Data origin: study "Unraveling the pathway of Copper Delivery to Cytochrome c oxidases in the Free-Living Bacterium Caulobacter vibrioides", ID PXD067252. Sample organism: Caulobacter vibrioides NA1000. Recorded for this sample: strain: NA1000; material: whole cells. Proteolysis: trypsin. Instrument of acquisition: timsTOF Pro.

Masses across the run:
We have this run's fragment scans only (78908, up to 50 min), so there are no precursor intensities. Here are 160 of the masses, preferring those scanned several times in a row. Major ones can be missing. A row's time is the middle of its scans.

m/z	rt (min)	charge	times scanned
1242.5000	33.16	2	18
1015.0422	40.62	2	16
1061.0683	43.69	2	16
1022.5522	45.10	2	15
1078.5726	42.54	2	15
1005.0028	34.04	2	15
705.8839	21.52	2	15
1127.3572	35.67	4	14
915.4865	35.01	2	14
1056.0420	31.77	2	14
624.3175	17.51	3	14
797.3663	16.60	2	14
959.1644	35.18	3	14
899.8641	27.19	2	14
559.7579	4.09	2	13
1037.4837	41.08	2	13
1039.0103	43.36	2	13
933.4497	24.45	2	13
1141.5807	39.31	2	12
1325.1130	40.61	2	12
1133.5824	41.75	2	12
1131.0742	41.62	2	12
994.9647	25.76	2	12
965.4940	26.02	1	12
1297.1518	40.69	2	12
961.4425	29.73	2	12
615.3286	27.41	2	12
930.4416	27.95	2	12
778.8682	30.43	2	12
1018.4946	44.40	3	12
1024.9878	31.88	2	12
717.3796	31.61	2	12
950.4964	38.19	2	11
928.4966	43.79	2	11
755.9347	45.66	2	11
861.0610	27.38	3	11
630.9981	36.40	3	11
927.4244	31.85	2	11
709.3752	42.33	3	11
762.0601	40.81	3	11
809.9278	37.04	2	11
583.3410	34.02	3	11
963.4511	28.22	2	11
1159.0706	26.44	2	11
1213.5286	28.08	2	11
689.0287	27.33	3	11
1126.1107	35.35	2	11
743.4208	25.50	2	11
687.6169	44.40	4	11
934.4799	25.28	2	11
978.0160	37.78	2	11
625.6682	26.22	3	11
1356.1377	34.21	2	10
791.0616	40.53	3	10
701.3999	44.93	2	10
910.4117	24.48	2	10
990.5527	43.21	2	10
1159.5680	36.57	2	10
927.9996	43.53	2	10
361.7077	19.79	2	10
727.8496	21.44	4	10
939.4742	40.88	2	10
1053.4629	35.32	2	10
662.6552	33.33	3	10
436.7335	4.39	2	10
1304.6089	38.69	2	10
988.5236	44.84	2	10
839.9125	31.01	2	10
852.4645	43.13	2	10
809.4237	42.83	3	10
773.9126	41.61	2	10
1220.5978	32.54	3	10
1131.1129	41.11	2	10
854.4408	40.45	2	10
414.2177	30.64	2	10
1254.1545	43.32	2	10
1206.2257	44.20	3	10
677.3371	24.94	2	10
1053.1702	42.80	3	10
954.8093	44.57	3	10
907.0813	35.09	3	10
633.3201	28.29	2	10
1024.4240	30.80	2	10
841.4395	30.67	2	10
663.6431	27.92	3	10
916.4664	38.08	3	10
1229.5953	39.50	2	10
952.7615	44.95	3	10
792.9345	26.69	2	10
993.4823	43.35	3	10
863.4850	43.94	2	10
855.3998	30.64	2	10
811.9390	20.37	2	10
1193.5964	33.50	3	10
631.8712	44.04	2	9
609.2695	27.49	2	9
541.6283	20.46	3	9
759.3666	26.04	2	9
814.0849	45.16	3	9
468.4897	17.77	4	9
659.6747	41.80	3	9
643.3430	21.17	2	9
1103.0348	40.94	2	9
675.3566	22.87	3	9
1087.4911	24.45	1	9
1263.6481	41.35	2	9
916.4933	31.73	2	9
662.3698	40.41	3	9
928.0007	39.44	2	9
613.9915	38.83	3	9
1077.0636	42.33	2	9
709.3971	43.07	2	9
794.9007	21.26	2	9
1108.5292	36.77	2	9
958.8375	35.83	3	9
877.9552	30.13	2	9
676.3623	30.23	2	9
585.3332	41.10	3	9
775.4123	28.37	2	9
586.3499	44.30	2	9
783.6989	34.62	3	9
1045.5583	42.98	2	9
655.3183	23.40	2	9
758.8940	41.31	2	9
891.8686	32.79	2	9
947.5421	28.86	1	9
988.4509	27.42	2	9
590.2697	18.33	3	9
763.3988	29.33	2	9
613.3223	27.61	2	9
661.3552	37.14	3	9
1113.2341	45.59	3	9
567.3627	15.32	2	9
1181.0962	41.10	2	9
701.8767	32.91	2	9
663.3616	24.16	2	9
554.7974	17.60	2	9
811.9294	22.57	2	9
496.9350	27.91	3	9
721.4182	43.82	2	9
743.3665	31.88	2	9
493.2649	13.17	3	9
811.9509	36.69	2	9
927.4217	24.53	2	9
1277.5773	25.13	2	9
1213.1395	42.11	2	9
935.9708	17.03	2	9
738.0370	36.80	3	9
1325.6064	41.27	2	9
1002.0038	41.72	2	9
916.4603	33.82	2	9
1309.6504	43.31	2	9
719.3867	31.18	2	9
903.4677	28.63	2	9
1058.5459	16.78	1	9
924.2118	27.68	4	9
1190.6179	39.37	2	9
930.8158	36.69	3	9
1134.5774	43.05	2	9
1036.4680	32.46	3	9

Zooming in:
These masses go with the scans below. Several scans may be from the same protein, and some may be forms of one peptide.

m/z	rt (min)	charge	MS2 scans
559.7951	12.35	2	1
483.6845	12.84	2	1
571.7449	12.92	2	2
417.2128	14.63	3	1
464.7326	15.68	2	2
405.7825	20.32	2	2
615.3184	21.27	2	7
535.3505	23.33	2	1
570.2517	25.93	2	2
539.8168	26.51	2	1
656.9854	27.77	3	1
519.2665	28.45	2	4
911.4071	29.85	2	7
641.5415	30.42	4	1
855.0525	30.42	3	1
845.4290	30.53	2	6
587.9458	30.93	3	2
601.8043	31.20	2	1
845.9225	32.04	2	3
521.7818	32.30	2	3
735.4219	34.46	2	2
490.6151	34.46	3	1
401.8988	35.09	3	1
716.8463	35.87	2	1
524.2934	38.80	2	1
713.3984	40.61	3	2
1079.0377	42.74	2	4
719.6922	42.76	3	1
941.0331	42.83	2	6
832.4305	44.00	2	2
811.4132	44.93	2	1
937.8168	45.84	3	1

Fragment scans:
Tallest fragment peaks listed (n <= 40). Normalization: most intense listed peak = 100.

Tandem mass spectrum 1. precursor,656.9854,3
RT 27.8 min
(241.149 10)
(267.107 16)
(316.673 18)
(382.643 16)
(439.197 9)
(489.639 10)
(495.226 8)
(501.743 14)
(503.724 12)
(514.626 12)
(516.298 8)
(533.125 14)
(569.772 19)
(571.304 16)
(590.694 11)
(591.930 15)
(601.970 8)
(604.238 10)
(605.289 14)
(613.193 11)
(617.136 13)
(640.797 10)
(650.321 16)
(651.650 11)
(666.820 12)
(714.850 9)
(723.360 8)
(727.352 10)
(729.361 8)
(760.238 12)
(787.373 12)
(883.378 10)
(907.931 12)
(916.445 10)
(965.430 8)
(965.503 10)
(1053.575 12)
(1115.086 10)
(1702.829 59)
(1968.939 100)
Sequence: HEAWLVEHYGDEATRR (90%)
Fragment ions:
b2 267.107
y5^2 316.673
b8^2 501.743
y11^2 666.820
y12-17^2 714.850
y12^2 723.360
y6-18 729.361
y7-17 787.373
y15-17^2 907.931
y15^2 916.445
y14 1702.829
p 1968.939

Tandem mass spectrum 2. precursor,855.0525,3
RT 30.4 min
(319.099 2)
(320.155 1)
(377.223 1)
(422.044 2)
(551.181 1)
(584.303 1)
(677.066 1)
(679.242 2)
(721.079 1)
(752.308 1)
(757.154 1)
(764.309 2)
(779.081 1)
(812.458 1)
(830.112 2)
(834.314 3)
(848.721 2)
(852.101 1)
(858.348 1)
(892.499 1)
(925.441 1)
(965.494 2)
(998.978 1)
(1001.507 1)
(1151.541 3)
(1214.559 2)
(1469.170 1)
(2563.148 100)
Sequence: TC(+57.02)GC(+57.02)AFHPVLAC(+57.02)EAC(+57.02)GQVVDRR (60%)
Fragment ions:
b6-18 679.242
b13^2 752.308
b7 834.314
y16-17^2 925.441
y17-17^2 998.978
y20^2 1151.541
b11 1214.559
p 2563.148

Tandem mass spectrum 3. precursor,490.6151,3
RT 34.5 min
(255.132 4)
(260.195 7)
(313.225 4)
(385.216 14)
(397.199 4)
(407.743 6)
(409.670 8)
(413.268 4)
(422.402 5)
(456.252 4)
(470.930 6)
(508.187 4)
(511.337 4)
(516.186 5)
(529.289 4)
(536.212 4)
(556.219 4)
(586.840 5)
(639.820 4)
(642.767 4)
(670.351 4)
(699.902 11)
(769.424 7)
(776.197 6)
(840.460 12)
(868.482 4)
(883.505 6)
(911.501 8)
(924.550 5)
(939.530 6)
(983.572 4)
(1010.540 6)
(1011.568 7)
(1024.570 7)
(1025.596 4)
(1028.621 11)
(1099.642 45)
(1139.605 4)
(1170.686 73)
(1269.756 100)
Sequence: AEVAALREEVAALK (99%)
Fragment ions:
y2 260.195
y3-18 313.225
y13^2 699.902
b8 840.460
y9 1028.621
y10 1099.642
b11 1139.605
y11 1170.686
y12 1269.756

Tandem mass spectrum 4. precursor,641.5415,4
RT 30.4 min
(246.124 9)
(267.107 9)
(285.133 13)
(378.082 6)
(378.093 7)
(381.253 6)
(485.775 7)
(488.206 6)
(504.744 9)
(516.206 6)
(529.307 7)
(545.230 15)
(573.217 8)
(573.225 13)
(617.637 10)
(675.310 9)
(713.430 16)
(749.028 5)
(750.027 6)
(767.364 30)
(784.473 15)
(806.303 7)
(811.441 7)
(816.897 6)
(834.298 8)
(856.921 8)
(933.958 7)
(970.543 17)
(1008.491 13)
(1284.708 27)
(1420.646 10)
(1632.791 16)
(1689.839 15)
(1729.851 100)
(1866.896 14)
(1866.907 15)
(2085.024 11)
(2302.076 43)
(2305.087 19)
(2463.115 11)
Sequence: TC(+57.02)GC(+57.02)AFHPVLAC(+57.02)EAC(+57.02)GQVVDRR (90%)
Fragment ions:
internal FH 285.133
internal C(+57.02)GC(+57.02) 378.093
internal PVLA 381.253
internal C(+57.02)AFH 516.206
y11^2 675.310
y19^3 749.028
y13^2 767.364
a7 806.303
y7-18 811.441
y14^2 816.897
b7 834.298
y15-17^2 856.921
y16^2 933.958
y12 1420.646
y14 1632.791
y15 1729.851
y16 1866.907
y18 2085.024
y20 2302.076

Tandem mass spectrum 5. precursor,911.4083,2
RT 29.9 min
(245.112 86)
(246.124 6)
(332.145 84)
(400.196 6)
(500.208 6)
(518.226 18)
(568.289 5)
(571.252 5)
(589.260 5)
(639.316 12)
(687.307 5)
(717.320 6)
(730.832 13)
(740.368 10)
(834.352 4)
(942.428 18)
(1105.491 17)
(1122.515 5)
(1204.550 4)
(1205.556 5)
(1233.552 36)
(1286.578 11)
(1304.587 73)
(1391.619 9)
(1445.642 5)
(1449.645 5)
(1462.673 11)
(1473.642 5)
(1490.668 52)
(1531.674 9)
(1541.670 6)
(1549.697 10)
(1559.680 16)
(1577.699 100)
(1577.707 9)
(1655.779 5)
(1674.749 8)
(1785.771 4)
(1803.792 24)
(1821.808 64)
Sequence: GGERPAATSDYQAWSPE (99%)
Fragment ions:
y2 245.112
y3 332.145
b4 400.196
y4 518.226
b6 568.289
y5-18 571.252
y5 589.260
b7 639.316
y6 717.320
b8 740.368
b10 942.428
b11 1105.491
a12 1205.556
b12 1233.552
b13-18 1286.578
b13 1304.587
a14 1462.673
b14-17 1473.642
b14 1490.668
a15 1549.697
b15-18 1559.680
b15 1577.699
b16 1674.749
p 1821.808

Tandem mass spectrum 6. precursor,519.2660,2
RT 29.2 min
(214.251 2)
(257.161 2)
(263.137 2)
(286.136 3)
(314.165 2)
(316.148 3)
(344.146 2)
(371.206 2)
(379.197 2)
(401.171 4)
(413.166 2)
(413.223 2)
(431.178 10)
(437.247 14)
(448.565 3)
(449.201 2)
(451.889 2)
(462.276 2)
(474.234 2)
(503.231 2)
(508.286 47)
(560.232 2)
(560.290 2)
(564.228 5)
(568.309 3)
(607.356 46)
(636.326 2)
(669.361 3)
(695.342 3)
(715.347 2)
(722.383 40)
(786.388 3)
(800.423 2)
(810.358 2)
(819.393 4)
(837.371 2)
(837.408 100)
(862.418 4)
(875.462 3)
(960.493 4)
Sequence: SLDDVAYVR (99%)
Fragment ions:
y2-17 257.161
internal YV 263.137
b3 316.148
internal LDD 344.146
b4-18 413.166
b4 431.178
y3 437.247
internal DVAY 449.201
y4 508.286
y5 607.356
y6 722.383
y7-18 819.393
y7 837.408

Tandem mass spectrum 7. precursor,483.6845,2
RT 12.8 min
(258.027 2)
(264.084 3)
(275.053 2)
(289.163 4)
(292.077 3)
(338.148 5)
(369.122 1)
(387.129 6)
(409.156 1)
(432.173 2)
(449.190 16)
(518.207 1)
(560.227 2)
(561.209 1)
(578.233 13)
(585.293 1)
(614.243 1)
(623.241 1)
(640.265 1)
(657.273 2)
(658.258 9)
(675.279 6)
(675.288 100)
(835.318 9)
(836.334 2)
Sequence: MC(+57.02)PEC(+57.02)GGR (99%)
Fragment ions:
a2 264.084
y3 289.163
b2 292.077
y6^2 338.148
y7-18^2 409.156
y4-17 432.173
y4 449.190
y5-18 560.227
y5-17 561.209
y5 578.233
y6-18 657.273
y6-17 658.258
y6 675.288
y7 835.318

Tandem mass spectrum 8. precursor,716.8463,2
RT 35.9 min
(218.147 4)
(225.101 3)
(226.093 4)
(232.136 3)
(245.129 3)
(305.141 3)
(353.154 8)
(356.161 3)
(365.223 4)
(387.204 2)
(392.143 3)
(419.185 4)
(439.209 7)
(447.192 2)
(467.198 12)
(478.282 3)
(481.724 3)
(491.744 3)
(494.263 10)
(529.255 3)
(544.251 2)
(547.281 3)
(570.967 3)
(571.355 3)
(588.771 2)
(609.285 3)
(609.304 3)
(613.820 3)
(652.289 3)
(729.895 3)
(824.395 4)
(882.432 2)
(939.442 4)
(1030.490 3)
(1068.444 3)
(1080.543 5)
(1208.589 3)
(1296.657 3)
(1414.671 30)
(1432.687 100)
Sequence: HSQNPFLDEFAK (99%)
Fragment ions:
y2 218.147
b2 225.101
b3 353.154
b6^2 356.161
y3 365.223
internal DEF 392.143
b4 467.198
y4 494.263
y5 609.285
b7 824.395
b8 939.442
y9 1080.543
y10 1208.589
p 1432.687

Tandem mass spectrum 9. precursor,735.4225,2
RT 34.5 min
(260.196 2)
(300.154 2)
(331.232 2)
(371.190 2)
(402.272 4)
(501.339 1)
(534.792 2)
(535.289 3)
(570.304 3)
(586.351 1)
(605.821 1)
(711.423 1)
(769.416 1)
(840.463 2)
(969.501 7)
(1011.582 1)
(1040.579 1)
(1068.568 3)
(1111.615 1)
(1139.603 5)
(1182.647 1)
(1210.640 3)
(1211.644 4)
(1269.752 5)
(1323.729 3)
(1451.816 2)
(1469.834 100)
Same neutral mass as scan 3, in a different charge state and at about the same time. Shared peaks include scan 3's b8, b11, y2 and y12.
Sequence: AEVAALREEVAALK (99%)
Fragment ions:
y2 260.196
b3 300.154
y3 331.232
b4 371.190
y4 402.272
y5 501.339
b10^2 534.792
b11^2 570.304
b12^2 605.821
b7 711.423
b8 840.463
b9 969.501
y9-17 1011.582
a10 1040.579
b10 1068.568
a11 1111.615
b11 1139.603
a12 1182.647
b12 1210.640
y12 1269.752
b13 1323.729
p 1469.834

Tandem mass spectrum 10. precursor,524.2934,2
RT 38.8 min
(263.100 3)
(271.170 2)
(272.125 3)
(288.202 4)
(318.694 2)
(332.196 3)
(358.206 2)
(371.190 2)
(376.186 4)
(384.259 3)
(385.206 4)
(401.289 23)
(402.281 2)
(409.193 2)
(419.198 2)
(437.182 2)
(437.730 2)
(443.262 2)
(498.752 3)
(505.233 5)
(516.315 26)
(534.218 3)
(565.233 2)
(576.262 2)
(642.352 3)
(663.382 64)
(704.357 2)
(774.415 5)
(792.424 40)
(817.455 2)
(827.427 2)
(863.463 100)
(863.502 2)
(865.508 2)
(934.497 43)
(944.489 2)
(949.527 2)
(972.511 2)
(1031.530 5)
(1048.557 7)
Sequence: LAAEFDLIR (99%)
Fragment ions:
internal FD 263.100
internal AAE 272.125
y2 288.202
y5^2 332.196
internal FDL 376.186
y3-17 384.259
b4 385.206
y3 401.289
internal EFDL 505.233
y4 516.315
y5 663.382
y6-18 774.415
y6 792.424
y7 863.463
y8 934.497

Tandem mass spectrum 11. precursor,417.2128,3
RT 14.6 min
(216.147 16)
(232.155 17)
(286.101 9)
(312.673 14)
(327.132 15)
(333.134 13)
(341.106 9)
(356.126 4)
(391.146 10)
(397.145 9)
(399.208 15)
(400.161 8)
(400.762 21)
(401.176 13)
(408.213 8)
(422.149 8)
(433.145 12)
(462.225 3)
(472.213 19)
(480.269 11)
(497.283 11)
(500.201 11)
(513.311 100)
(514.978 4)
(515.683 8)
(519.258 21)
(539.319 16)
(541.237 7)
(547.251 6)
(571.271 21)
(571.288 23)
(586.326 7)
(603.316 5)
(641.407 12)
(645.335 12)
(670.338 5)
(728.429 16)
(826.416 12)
Sequence: MTSDSSKPLAGR (90%)
Fragment ions:
internal TSDS 391.146
y5 513.311
y6 641.407
y7 728.429

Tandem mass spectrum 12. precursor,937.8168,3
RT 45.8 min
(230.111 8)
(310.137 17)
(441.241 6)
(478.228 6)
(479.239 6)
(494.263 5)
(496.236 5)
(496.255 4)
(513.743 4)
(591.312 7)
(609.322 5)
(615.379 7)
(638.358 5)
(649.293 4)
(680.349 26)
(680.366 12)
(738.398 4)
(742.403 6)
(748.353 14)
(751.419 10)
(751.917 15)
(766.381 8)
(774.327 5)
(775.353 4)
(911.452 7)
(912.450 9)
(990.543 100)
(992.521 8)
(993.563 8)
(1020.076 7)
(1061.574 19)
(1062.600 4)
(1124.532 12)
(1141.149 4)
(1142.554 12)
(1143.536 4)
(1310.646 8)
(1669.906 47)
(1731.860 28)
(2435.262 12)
Sequence: SAAFPGENPATVPAPETIAPFMVDLLR (90%)
Fragment ions:
b3 230.111
internal PAPET 496.236
internal PAPETI 609.322
y5 615.379
y11^2 638.358
y13-18^2 742.403
y13^2 751.419
y13^2 M+1 751.917
b8 774.327
y8 990.543
y9 1061.574
b12-18 1124.532
b12 1142.554
b14 1310.646
y15 1669.906
y23 2435.262

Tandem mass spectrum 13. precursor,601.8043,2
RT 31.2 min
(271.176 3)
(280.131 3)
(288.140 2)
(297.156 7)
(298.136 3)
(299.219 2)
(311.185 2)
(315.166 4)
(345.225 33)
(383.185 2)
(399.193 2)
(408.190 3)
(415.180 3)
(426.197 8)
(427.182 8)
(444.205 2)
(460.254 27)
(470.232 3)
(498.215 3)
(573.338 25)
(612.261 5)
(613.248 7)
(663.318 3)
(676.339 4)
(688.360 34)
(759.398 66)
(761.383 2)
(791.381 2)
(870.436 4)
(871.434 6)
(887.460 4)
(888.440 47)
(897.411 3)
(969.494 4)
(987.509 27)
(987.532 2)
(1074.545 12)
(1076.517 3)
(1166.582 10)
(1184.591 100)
Sequence: unknown

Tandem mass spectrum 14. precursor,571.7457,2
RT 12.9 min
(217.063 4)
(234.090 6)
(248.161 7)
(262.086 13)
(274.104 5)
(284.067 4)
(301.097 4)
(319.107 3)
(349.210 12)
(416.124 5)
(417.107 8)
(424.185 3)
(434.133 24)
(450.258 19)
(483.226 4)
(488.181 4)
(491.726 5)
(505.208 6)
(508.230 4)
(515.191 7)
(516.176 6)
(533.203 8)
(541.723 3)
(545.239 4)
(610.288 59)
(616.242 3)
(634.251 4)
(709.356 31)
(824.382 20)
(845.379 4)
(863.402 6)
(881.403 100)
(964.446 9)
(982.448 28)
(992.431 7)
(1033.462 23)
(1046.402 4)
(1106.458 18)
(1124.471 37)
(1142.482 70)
Sequence: C(+57.02)TGDVC(+57.02)TTTK (99%)
Fragment ions:
a2 234.090
y2 248.161
b2 262.086
internal TGD 274.104
b3-18 301.097
b3 319.107
y3 349.210
b4-18 416.124
b4 434.133
y4 450.258
y9^2 491.726
a5 505.208
b5-18 515.191
b5 533.203
y5 610.288
y6 709.356
y7 824.382
y8 881.403
y9-18 964.446
y9 982.448
p 1142.482

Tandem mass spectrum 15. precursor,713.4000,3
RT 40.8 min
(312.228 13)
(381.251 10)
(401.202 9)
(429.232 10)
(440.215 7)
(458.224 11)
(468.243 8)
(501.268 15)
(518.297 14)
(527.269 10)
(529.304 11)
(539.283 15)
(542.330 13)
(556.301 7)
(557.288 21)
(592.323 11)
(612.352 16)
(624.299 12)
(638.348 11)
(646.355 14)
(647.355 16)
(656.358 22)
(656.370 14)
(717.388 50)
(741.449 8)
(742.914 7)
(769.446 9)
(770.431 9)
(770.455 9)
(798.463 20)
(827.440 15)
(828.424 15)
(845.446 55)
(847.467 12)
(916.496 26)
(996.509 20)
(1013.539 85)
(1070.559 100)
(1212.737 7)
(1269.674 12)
Sequence: GVATEVVIVSIGPAQAQETIR (99%)
Fragment ions:
internal VVI 312.228
internal VATE 401.202
internal TEVV 429.232
b5-18 440.215
b5 458.224
y4-17 501.268
y4 518.297
y10-17^2 527.269
b6-18 539.283
b6 557.288
y11^2 592.323
b7-18 638.348
y5 646.355
b7 656.358
y6 717.388
a8 741.449
b8 769.446
y7-18 827.440
y7-17 828.424
y7 845.446
y8 916.496
y9-17 996.509
y9 1013.539
y10 1070.559

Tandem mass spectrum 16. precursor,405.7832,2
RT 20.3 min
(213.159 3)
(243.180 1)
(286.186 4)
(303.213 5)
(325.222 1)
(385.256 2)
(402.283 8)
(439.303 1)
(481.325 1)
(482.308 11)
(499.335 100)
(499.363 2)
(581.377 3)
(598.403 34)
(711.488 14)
Sequence: VLVPVKR (99%)
Fragment ions:
b2 213.159
y2-17 286.186
y2 303.213
internal PVK 325.222
y3-17 385.256
y3 402.283
y4-18 481.325
y4-17 482.308
y4 499.335
y5-17 581.377
y5 598.403
y6 711.488

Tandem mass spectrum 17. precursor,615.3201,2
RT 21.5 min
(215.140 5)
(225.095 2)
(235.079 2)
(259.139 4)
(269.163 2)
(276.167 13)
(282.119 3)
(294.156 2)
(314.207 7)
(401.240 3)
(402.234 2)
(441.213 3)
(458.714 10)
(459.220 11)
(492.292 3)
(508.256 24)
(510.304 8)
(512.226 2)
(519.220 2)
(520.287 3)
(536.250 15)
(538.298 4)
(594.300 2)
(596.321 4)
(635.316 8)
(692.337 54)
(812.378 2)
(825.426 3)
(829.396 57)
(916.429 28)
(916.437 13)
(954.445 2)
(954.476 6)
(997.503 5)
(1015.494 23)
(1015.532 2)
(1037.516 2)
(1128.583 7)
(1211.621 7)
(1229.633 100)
Sequence: TLVSHGVMETR (99%)
Fragment ions:
b2 215.140
y2-17 259.139
y2 276.167
internal SHG 282.119
internal HGV 294.156
b3 314.207
b4 401.240
y8^2 458.714
y8^2 M+1 459.220
y9^2 508.256
a5 510.304
y4-17 519.220
b5-18 520.287
y4 536.250
b5 538.298
y5 635.316
y6 692.337
y7-17 812.378
b8 825.426
y7 829.396
y8 916.429
b9 954.476
y9 1015.494
b10-18 1037.516
y10 1128.583
p 1229.633

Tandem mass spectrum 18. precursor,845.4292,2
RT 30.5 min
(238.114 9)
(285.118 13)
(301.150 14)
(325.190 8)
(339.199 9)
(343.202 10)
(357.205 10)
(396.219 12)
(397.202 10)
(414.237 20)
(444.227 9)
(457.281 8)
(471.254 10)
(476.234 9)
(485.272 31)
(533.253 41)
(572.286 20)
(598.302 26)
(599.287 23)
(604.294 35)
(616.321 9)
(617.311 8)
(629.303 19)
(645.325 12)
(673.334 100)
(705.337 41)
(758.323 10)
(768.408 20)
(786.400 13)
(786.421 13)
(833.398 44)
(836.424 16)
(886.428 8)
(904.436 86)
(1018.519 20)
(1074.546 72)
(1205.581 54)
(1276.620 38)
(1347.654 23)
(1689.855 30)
Sequence: LTQAAMGIAQTAGEEAK (99%)
Fragment ions:
internal TQA 301.150
b3-18 325.190
b3 343.202
b4-18 396.219
b4 414.237
y4 476.234
b5 485.272
y5 533.253
b6-18 598.302
b6-17 599.287
y6 604.294
b6 616.321
b7 673.334
y7 705.337
b8-18 768.408
b8 786.421
y8 833.398
p-18^2 836.424
y9-18 886.428
y9 904.436
y11 1074.546
y12 1205.581
y13 1276.620
y14 1347.654
p 1689.855

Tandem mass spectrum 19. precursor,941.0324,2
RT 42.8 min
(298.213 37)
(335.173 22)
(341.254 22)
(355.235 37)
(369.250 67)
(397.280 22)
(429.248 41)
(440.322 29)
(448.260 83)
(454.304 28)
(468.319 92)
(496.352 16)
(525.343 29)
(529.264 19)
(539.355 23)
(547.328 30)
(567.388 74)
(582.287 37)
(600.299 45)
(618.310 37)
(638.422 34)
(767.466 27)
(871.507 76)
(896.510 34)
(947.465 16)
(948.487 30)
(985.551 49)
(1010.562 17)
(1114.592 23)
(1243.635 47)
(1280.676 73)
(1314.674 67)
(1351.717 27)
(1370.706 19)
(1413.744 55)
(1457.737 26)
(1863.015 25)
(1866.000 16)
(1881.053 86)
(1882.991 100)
Sequence: LLAAVVAEENPNLVLMGK (99%)
Fragment ions:
b3 298.213
y3 335.173
a4 341.254
internal LAAV 355.235
b4 369.250
a5 440.322
y4 448.260
b5 468.319
y5 547.328
b6 567.388
b7 638.422
b8 767.466
y8 871.507
b9 896.510
y9 985.551
b10 1010.562
y10 1114.592
y11 1243.635
y12 1314.674
y13 1413.744
p 1881.053

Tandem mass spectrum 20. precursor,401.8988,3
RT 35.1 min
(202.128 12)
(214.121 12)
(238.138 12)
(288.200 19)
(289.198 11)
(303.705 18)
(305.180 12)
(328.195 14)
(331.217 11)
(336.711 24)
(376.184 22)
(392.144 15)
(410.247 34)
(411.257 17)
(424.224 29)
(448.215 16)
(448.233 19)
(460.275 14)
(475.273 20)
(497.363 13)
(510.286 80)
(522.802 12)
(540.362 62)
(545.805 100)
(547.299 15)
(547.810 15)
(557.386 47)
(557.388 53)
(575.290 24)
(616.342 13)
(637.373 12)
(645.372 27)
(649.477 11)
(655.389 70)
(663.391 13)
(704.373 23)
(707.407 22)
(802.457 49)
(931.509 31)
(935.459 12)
Sequence: LAAEFDLIRR (99%)
Fragment ions:
y5-17^2 328.195
y2 331.217
y5^2 336.711
internal FDL 376.184
internal EFD 392.144
y6^2 410.247
y8^2 510.286
y4-17 540.362
y9^2 545.805
y4 557.388
y5-17 655.389
y6-17 802.457

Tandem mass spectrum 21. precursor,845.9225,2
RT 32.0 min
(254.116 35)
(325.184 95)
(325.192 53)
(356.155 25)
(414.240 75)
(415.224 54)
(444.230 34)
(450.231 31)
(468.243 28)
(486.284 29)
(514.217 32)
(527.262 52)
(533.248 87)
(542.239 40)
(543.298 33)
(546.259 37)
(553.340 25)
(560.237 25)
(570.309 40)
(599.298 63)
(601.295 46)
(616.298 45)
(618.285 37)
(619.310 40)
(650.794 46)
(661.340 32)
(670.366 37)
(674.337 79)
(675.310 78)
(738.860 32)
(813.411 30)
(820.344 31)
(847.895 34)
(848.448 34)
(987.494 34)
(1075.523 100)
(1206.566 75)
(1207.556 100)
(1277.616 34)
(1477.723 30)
Compared with scan 18, the neutral mass is about 0.99 Da heavier. Shared peaks include scan 18's b4 and y5. Shifted by that mass: that scan's y11 to 1075.523, y12 to 1206.566, y13 to 1277.616.
Sequence: LTQAAMGIAQ(+0.98)TAGEEAK (50%)
Fragment ions:
b3-18 325.184
b4 414.240
b5-17 468.243
y5 533.248
y15^2 738.860
y11 1075.523
y12 1206.566
y13 1277.616

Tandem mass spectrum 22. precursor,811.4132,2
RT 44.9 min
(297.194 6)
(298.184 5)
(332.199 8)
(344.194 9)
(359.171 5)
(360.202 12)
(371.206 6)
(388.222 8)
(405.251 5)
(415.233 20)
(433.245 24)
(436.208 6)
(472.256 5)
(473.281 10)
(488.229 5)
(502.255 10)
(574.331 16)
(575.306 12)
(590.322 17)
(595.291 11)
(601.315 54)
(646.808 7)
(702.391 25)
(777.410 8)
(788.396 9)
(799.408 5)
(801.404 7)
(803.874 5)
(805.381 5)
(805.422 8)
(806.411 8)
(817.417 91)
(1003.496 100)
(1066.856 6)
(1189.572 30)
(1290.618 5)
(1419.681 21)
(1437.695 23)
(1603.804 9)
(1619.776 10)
Sequence: AIFTWWN(+0.98)GATLGQR (99%)
Fragment ions:
b3 332.199
y3 360.202
a4 405.251
b4-18 415.233
b4 433.245
y4 473.281
y9^2 502.255
y5 574.331
y10^2 595.291
b5-18 601.315
y7 702.391
y8-18 799.408
y8 817.417
y9 1003.496
y10 1189.572
y11 1290.618
y12-18 1419.681
y12 1437.695

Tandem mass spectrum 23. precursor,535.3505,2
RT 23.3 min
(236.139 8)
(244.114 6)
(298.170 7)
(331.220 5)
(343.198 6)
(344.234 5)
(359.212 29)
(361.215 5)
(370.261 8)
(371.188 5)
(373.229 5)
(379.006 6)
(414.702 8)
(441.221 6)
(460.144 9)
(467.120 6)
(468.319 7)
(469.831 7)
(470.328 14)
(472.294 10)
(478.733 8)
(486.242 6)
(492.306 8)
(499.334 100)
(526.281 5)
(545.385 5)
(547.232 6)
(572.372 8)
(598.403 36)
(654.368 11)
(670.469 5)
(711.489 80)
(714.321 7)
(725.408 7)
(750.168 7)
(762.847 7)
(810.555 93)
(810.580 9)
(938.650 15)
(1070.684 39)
Compared with scan 16, the neutral mass is about 259.13 Da heavier. The peaks in common include scan 16's y4, y5 and y6. Moved by the same mass: that scan's b2 to 472.294 (b4 here).
Sequence: MKVLVPVKR (99%)
Fragment ions:
a3 331.220
b3 359.212
y8^2 469.831
b4 472.294
y4 499.334
y5 598.403
y6 711.489
y7 810.555
y8 938.650

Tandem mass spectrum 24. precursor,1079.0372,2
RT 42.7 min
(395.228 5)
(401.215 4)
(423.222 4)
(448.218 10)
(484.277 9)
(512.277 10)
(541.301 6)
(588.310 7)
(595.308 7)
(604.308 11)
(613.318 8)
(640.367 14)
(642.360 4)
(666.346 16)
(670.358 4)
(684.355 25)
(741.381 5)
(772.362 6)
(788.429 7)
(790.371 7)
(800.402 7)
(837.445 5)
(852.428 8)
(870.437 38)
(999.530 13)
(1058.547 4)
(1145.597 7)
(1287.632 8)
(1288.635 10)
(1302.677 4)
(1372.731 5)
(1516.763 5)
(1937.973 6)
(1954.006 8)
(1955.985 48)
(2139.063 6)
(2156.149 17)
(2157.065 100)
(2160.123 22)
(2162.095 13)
Sequence: AEPLTTAWPC(+57.02)EISLAQVDR (90%)
Fragment ions:
a5 484.277
b5 512.277
y5 588.310
b6-18 595.308
b6 613.318
b7-18 666.346
internal PLTTAW 670.358
b7 684.355
y7 788.429
b8-18 852.428
b8 870.437
y11 1287.632
y11 M+1 1288.635
p 2157.065
Probable co-eluting peptide: AVADALVSQGVSQNVLGVDWK, 2+, precursor 1078.57. Ions: y3 448.218, b6 541.301, y5 604.308, b7 640.367, y10 1145.597

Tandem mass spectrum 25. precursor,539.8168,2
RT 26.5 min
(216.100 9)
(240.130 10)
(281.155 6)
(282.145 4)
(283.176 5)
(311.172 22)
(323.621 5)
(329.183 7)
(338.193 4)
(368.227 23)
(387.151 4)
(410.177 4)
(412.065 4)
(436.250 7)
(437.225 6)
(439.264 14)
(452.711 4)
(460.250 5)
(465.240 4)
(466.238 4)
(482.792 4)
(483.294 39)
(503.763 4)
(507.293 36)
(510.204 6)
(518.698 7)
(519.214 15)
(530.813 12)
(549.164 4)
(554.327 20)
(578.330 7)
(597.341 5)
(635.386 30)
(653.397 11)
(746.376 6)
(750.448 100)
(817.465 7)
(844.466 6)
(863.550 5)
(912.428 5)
Sequence: QSIPVAPAAKP (99%)
Fragment ions:
b2 216.100
b3-18 311.172
b3 329.183
y5 483.294
b5-18 507.293
p-18^2 530.813
y6 554.327
b6-18 578.330
y7 653.397
y8 750.448
b9-18 817.465
y9 863.550

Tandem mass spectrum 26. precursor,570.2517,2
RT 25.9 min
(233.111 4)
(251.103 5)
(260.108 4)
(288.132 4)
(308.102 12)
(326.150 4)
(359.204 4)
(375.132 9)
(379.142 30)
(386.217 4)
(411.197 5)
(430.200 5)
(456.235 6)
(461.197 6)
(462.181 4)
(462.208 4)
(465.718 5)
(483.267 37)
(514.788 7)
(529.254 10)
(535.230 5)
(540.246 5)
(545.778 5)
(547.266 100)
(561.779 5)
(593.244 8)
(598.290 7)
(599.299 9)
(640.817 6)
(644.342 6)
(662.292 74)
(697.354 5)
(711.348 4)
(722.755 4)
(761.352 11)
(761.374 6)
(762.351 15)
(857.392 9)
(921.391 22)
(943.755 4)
Sequence: AFC(+57.02)VDPGAM(+15.99)R (90%)
Fragment ions:
internal C(+57.02)V 260.108
internal C(+57.02)VD 375.132
b3 379.142
y4-64 386.217
y8^2 461.197
y5-64 483.267
y5 547.266
b5 593.244
y6-64 598.290
y6 662.292
y7 761.352
y8-64 857.392
y8 921.391

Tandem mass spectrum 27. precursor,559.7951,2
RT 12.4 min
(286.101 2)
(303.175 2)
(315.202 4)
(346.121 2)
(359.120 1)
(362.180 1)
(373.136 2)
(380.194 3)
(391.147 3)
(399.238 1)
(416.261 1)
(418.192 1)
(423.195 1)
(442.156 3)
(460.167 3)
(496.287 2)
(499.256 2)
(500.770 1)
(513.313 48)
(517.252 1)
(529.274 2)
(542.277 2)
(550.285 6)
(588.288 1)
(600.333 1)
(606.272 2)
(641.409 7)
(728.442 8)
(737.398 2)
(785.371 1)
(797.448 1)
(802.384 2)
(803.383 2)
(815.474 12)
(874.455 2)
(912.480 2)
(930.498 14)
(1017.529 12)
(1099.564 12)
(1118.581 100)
Against scan 11, this peptide measures about 131.04 Da lighter. Shared peaks include scan 11's y5, y6 and y7.
Sequence: TSDSSKPLAGR (99%)
Fragment ions:
b3-18 286.101
y3 303.175
b4-18 373.136
b4 391.147
y4-17 399.238
y4 416.261
internal DSSK 418.192
b5-18 460.167
y5-17 496.287
y5 513.313
b6 606.272
y6 641.409
y7 728.442
y8 815.474
y9-18 912.480
y9 930.498
y10 1017.529
p 1118.581
Probable co-eluting peptide: EIHHAVDPAK, 2+, precursor 558.80. Ions: y3 315.202, b3 380.194, b4 517.252, b5 588.288, y6 600.333, y7 737.398, b7 802.384, y8 874.455

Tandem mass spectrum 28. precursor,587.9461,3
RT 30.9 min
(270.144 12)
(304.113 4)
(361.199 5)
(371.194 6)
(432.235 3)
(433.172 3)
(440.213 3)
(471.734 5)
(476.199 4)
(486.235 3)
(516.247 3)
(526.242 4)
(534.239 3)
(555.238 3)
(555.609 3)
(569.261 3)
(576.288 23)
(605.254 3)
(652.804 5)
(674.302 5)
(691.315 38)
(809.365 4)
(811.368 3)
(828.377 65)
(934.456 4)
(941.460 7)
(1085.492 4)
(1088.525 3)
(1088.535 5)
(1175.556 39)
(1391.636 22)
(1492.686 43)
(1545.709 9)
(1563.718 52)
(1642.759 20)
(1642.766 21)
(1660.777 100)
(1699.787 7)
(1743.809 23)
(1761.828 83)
Sequence: TPATSESFIHDGSAWR (99%)
Fragment ions:
b3 270.144
internal SES 304.113
y2 361.199
b4 371.194
y3 432.235
b5-18 440.213
b6-18 569.261
y5 576.288
y11^2 652.804
b7 674.302
y6 691.315
y7 828.377
b9 934.456
y8 941.460
y9 1088.525
y10 1175.556
y12 1391.636
y13 1492.686
y14-18 1545.709
y14 1563.718
y15-18 1642.759
y15 1660.777
p 1761.828

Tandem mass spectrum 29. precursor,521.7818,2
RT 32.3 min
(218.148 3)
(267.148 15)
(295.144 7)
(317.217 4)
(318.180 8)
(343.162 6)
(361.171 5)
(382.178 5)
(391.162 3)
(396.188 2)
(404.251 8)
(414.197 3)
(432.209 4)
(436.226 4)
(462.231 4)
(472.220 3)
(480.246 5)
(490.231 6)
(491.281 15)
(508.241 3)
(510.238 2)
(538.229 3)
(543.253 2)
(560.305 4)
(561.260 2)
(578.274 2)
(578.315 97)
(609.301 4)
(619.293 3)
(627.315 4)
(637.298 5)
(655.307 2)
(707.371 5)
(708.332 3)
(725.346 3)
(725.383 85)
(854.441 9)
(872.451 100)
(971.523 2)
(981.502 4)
Sequence: AVFFSSSVAK (99%)
Fragment ions:
y2 218.148
internal FF-28 267.148
internal FF 295.144
y3 317.217
b3 318.180
internal SSSV 361.171
internal FFS 382.178
y4 404.251
y5 491.281
y6-18 560.305
y6 578.315
y7-18 707.371
b7-18 708.332
y7 725.383
y8-18 854.441
y8 872.451
y9 971.523

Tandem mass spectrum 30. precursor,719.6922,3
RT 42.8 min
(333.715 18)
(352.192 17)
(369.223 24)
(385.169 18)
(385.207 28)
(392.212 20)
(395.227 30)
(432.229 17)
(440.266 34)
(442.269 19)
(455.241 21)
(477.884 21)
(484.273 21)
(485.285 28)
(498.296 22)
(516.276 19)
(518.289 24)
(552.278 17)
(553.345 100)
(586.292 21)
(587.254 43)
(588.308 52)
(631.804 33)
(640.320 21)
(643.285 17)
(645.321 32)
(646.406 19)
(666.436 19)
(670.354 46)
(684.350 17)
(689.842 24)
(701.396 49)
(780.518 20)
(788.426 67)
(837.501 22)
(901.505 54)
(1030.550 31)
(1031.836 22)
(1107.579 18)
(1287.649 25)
The same neutral mass as scan 24, at another charge and at about the same time. Recurring here: that scan's b7, y5, y7 and y11.
Sequence: AEPLTTAWPC(+57.02)EISLAQVDR (90%)
Fragment ions:
internal PLTTA 484.273
y5 588.308
internal PLTTAW 670.354
b7 684.350
y6 701.396
y7 788.426
y8 901.505
y9 1030.550
y11 1287.649

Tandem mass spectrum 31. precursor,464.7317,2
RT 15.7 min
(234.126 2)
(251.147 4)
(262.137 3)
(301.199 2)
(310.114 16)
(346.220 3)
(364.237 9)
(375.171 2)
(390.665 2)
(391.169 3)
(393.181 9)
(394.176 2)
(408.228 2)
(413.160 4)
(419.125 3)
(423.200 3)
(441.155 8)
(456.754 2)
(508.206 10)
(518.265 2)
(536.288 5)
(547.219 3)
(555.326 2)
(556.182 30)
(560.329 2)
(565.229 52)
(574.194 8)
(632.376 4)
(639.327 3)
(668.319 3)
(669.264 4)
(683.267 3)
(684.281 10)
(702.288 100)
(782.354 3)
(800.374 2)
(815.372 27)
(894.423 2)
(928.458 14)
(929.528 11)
Sequence: LLHGDMDK (99%)
Fragment ions:
y2 262.137
internal HGD 310.114
b3-18 346.220
b3 364.237
y3-18 375.171
y3 393.181
internal GDMD 419.125
internal LHGD 423.200
internal HGDM 441.155
y4 508.206
b5-18 518.265
b5 536.288
y5-18 547.219
y5 565.229
y6-18 684.281
y6 702.288
b7 782.354
y7 815.372
p 928.458

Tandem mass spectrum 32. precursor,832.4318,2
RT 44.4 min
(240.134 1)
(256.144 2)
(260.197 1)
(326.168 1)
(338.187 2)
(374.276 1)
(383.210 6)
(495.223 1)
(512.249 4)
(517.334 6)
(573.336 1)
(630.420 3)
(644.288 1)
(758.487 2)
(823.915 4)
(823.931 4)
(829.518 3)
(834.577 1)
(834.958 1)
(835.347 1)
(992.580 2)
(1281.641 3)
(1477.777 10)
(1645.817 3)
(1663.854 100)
Sequence: WPVEC(+57.02)YAQLGSLLK (99%)
Fragment ions:
a2 256.144
y2 260.197
b3 383.210
b4 512.249
y5 517.334
y6 630.420
y7 758.487
p-17^2 823.915
y8 829.518
b6 835.347
y9 992.580
y11 1281.641
y13 1477.777
p 1663.854

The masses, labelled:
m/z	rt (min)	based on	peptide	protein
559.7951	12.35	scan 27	TSDSSKPLAGR	Short chain dehydrogenase (A0A0H3C836)
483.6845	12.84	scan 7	MC(+57.02)PEC(+57.02)GGR	nrdR
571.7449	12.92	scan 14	C(+57.02)TGDVC(+57.02)TTTK	Uncharacterized protein (A0A0H3C971)
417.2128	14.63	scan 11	MTSDSSKPLAGR	Short chain dehydrogenase (A0A0H3C836)
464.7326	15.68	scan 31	LLHGDMDK	hisA
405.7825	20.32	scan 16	VLVPVKR	Electron transfer flavoprotein subunit beta (A0A0H3C4K0)
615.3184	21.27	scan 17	TLVSHGVMETR	MarR-family transcriptional regulator (A0A0H3C601)
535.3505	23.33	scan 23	MKVLVPVKR	Electron transfer flavoprotein subunit beta (A0A0H3C4K0)
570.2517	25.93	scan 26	AFC(+57.02)VDPGAM(+15.99)R	Short chain dehydrogenase (A0A0H3C836)
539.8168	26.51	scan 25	QSIPVAPAAKP	DUF2155 domain-containing protein (A0A0H3C7V3)
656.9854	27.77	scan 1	HEAWLVEHYGDEATRR	skgA
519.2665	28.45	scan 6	SLDDVAYVR	nrdR
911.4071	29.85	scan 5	GGERPAATSDYQAWSPE	NADH dehydrogenase (A0A0H3C8M7)
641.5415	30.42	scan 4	TC(+57.02)GC(+57.02)AFHPVLAC(+57.02)EAC(+57.02)GQVVDRR	MarR-family transcriptional regulator (A0A0H3C601)
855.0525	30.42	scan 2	TC(+57.02)GC(+57.02)AFHPVLAC(+57.02)EAC(+57.02)GQVVDRR (uncertain)	MarR-family transcriptional regulator (A0A0H3C601), if the peptide is right
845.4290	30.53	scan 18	LTQAAMGIAQTAGEEAK	BMFP membrane fusogenic protein (A0A0H3C618)
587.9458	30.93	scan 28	TPATSESFIHDGSAWR	Uncharacterized protein (A0A0H3C971)
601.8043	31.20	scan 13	unlabelled	-
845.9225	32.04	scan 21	LTQAAMGIAQ(+0.98)TAGEEAK (uncertain)	BMFP membrane fusogenic protein (A0A0H3C618), if the peptide is right
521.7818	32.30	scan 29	AVFFSSSVAK	Short chain dehydrogenase (A0A0H3C836)
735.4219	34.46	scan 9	AEVAALREEVAALK	BMFP membrane fusogenic protein (A0A0H3C618)
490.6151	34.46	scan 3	AEVAALREEVAALK	BMFP membrane fusogenic protein (A0A0H3C618)
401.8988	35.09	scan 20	LAAEFDLIRR	BMFP membrane fusogenic protein (A0A0H3C618)
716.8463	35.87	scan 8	HSQNPFLDEFAK	BMFP membrane fusogenic protein (A0A0H3C618)
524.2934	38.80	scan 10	LAAEFDLIR	BMFP membrane fusogenic protein (A0A0H3C618)
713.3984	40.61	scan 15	GVATEVVIVSIGPAQAQETIR	Electron transfer flavoprotein subunit beta (A0A0H3C4K0)
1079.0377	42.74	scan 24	AEPLTTAWPC(+57.02)EISLAQVDR	DNA-binding protein (A0A0H3C6I2)
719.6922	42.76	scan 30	AEPLTTAWPC(+57.02)EISLAQVDR	DNA-binding protein (A0A0H3C6I2)
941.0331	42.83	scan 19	LLAAVVAEENPNLVLMGK	Electron transfer flavoprotein subunit beta (A0A0H3C4K0)
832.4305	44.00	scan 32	WPVEC(+57.02)YAQLGSLLK	ADP-heptose--LPS heptosyltransferase (A0A0H3C7B3)
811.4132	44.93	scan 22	AIFTWWN(+0.98)GATLGQR	NADH dehydrogenase (A0A0H3C8M7)
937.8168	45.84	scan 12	SAAFPGENPATVPAPETIAPFMVDLLR	Short chain dehydrogenase (A0A0H3C836)

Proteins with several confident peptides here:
- Scans 3, 8, 9, 10, 18 and 20: 5 peptides of BMFP membrane fusogenic protein (CCNA_00526, A0A0H3C618). These scans cover residues 2-30, 40-49 and 57-70 of its 85 residues. Scan 21 may belong here too.
- Scans 4 and 17: 2 peptides of MarR-family transcriptional regulator (CCNA_00939, A0A0H3C601). These scans cover residues 60-70 and 119-140 of its 167 residues. Scan 2 may belong here too.
- Scans 5 and 22: 2 peptides of NADH dehydrogenase (CCNA_01964, A0A0H3C8M7). These scans cover residues 4-17 and 115-131 of its 131 residues.
- Scans 6 and 7: 2 peptides of Transcriptional repressor NrdR (nrdR, B8H533). These scans cover residues 30-37 and 118-126 of its 157 residues.
- Scans 11, 12, 26, 27 and 29: 5 peptides of Short chain dehydrogenase (CCNA_01728, A0A0H3C836). These scans cover residues 1-12, 144-153, 187-196 and 201-227 of its 251 residues.
- Scans 14 and 28: 2 peptides of Uncharacterized protein (CCNA_01371, A0A0H3C971). These scans cover residues 32-57 of its 102 residues.
- Scans 15, 16, 19 and 23: 4 peptides of Electron transfer flavoprotein subunit beta (CCNA_00764, A0A0H3C4K0). These scans cover residues 1-9, 53-73 and 100-117 of its 248 residues.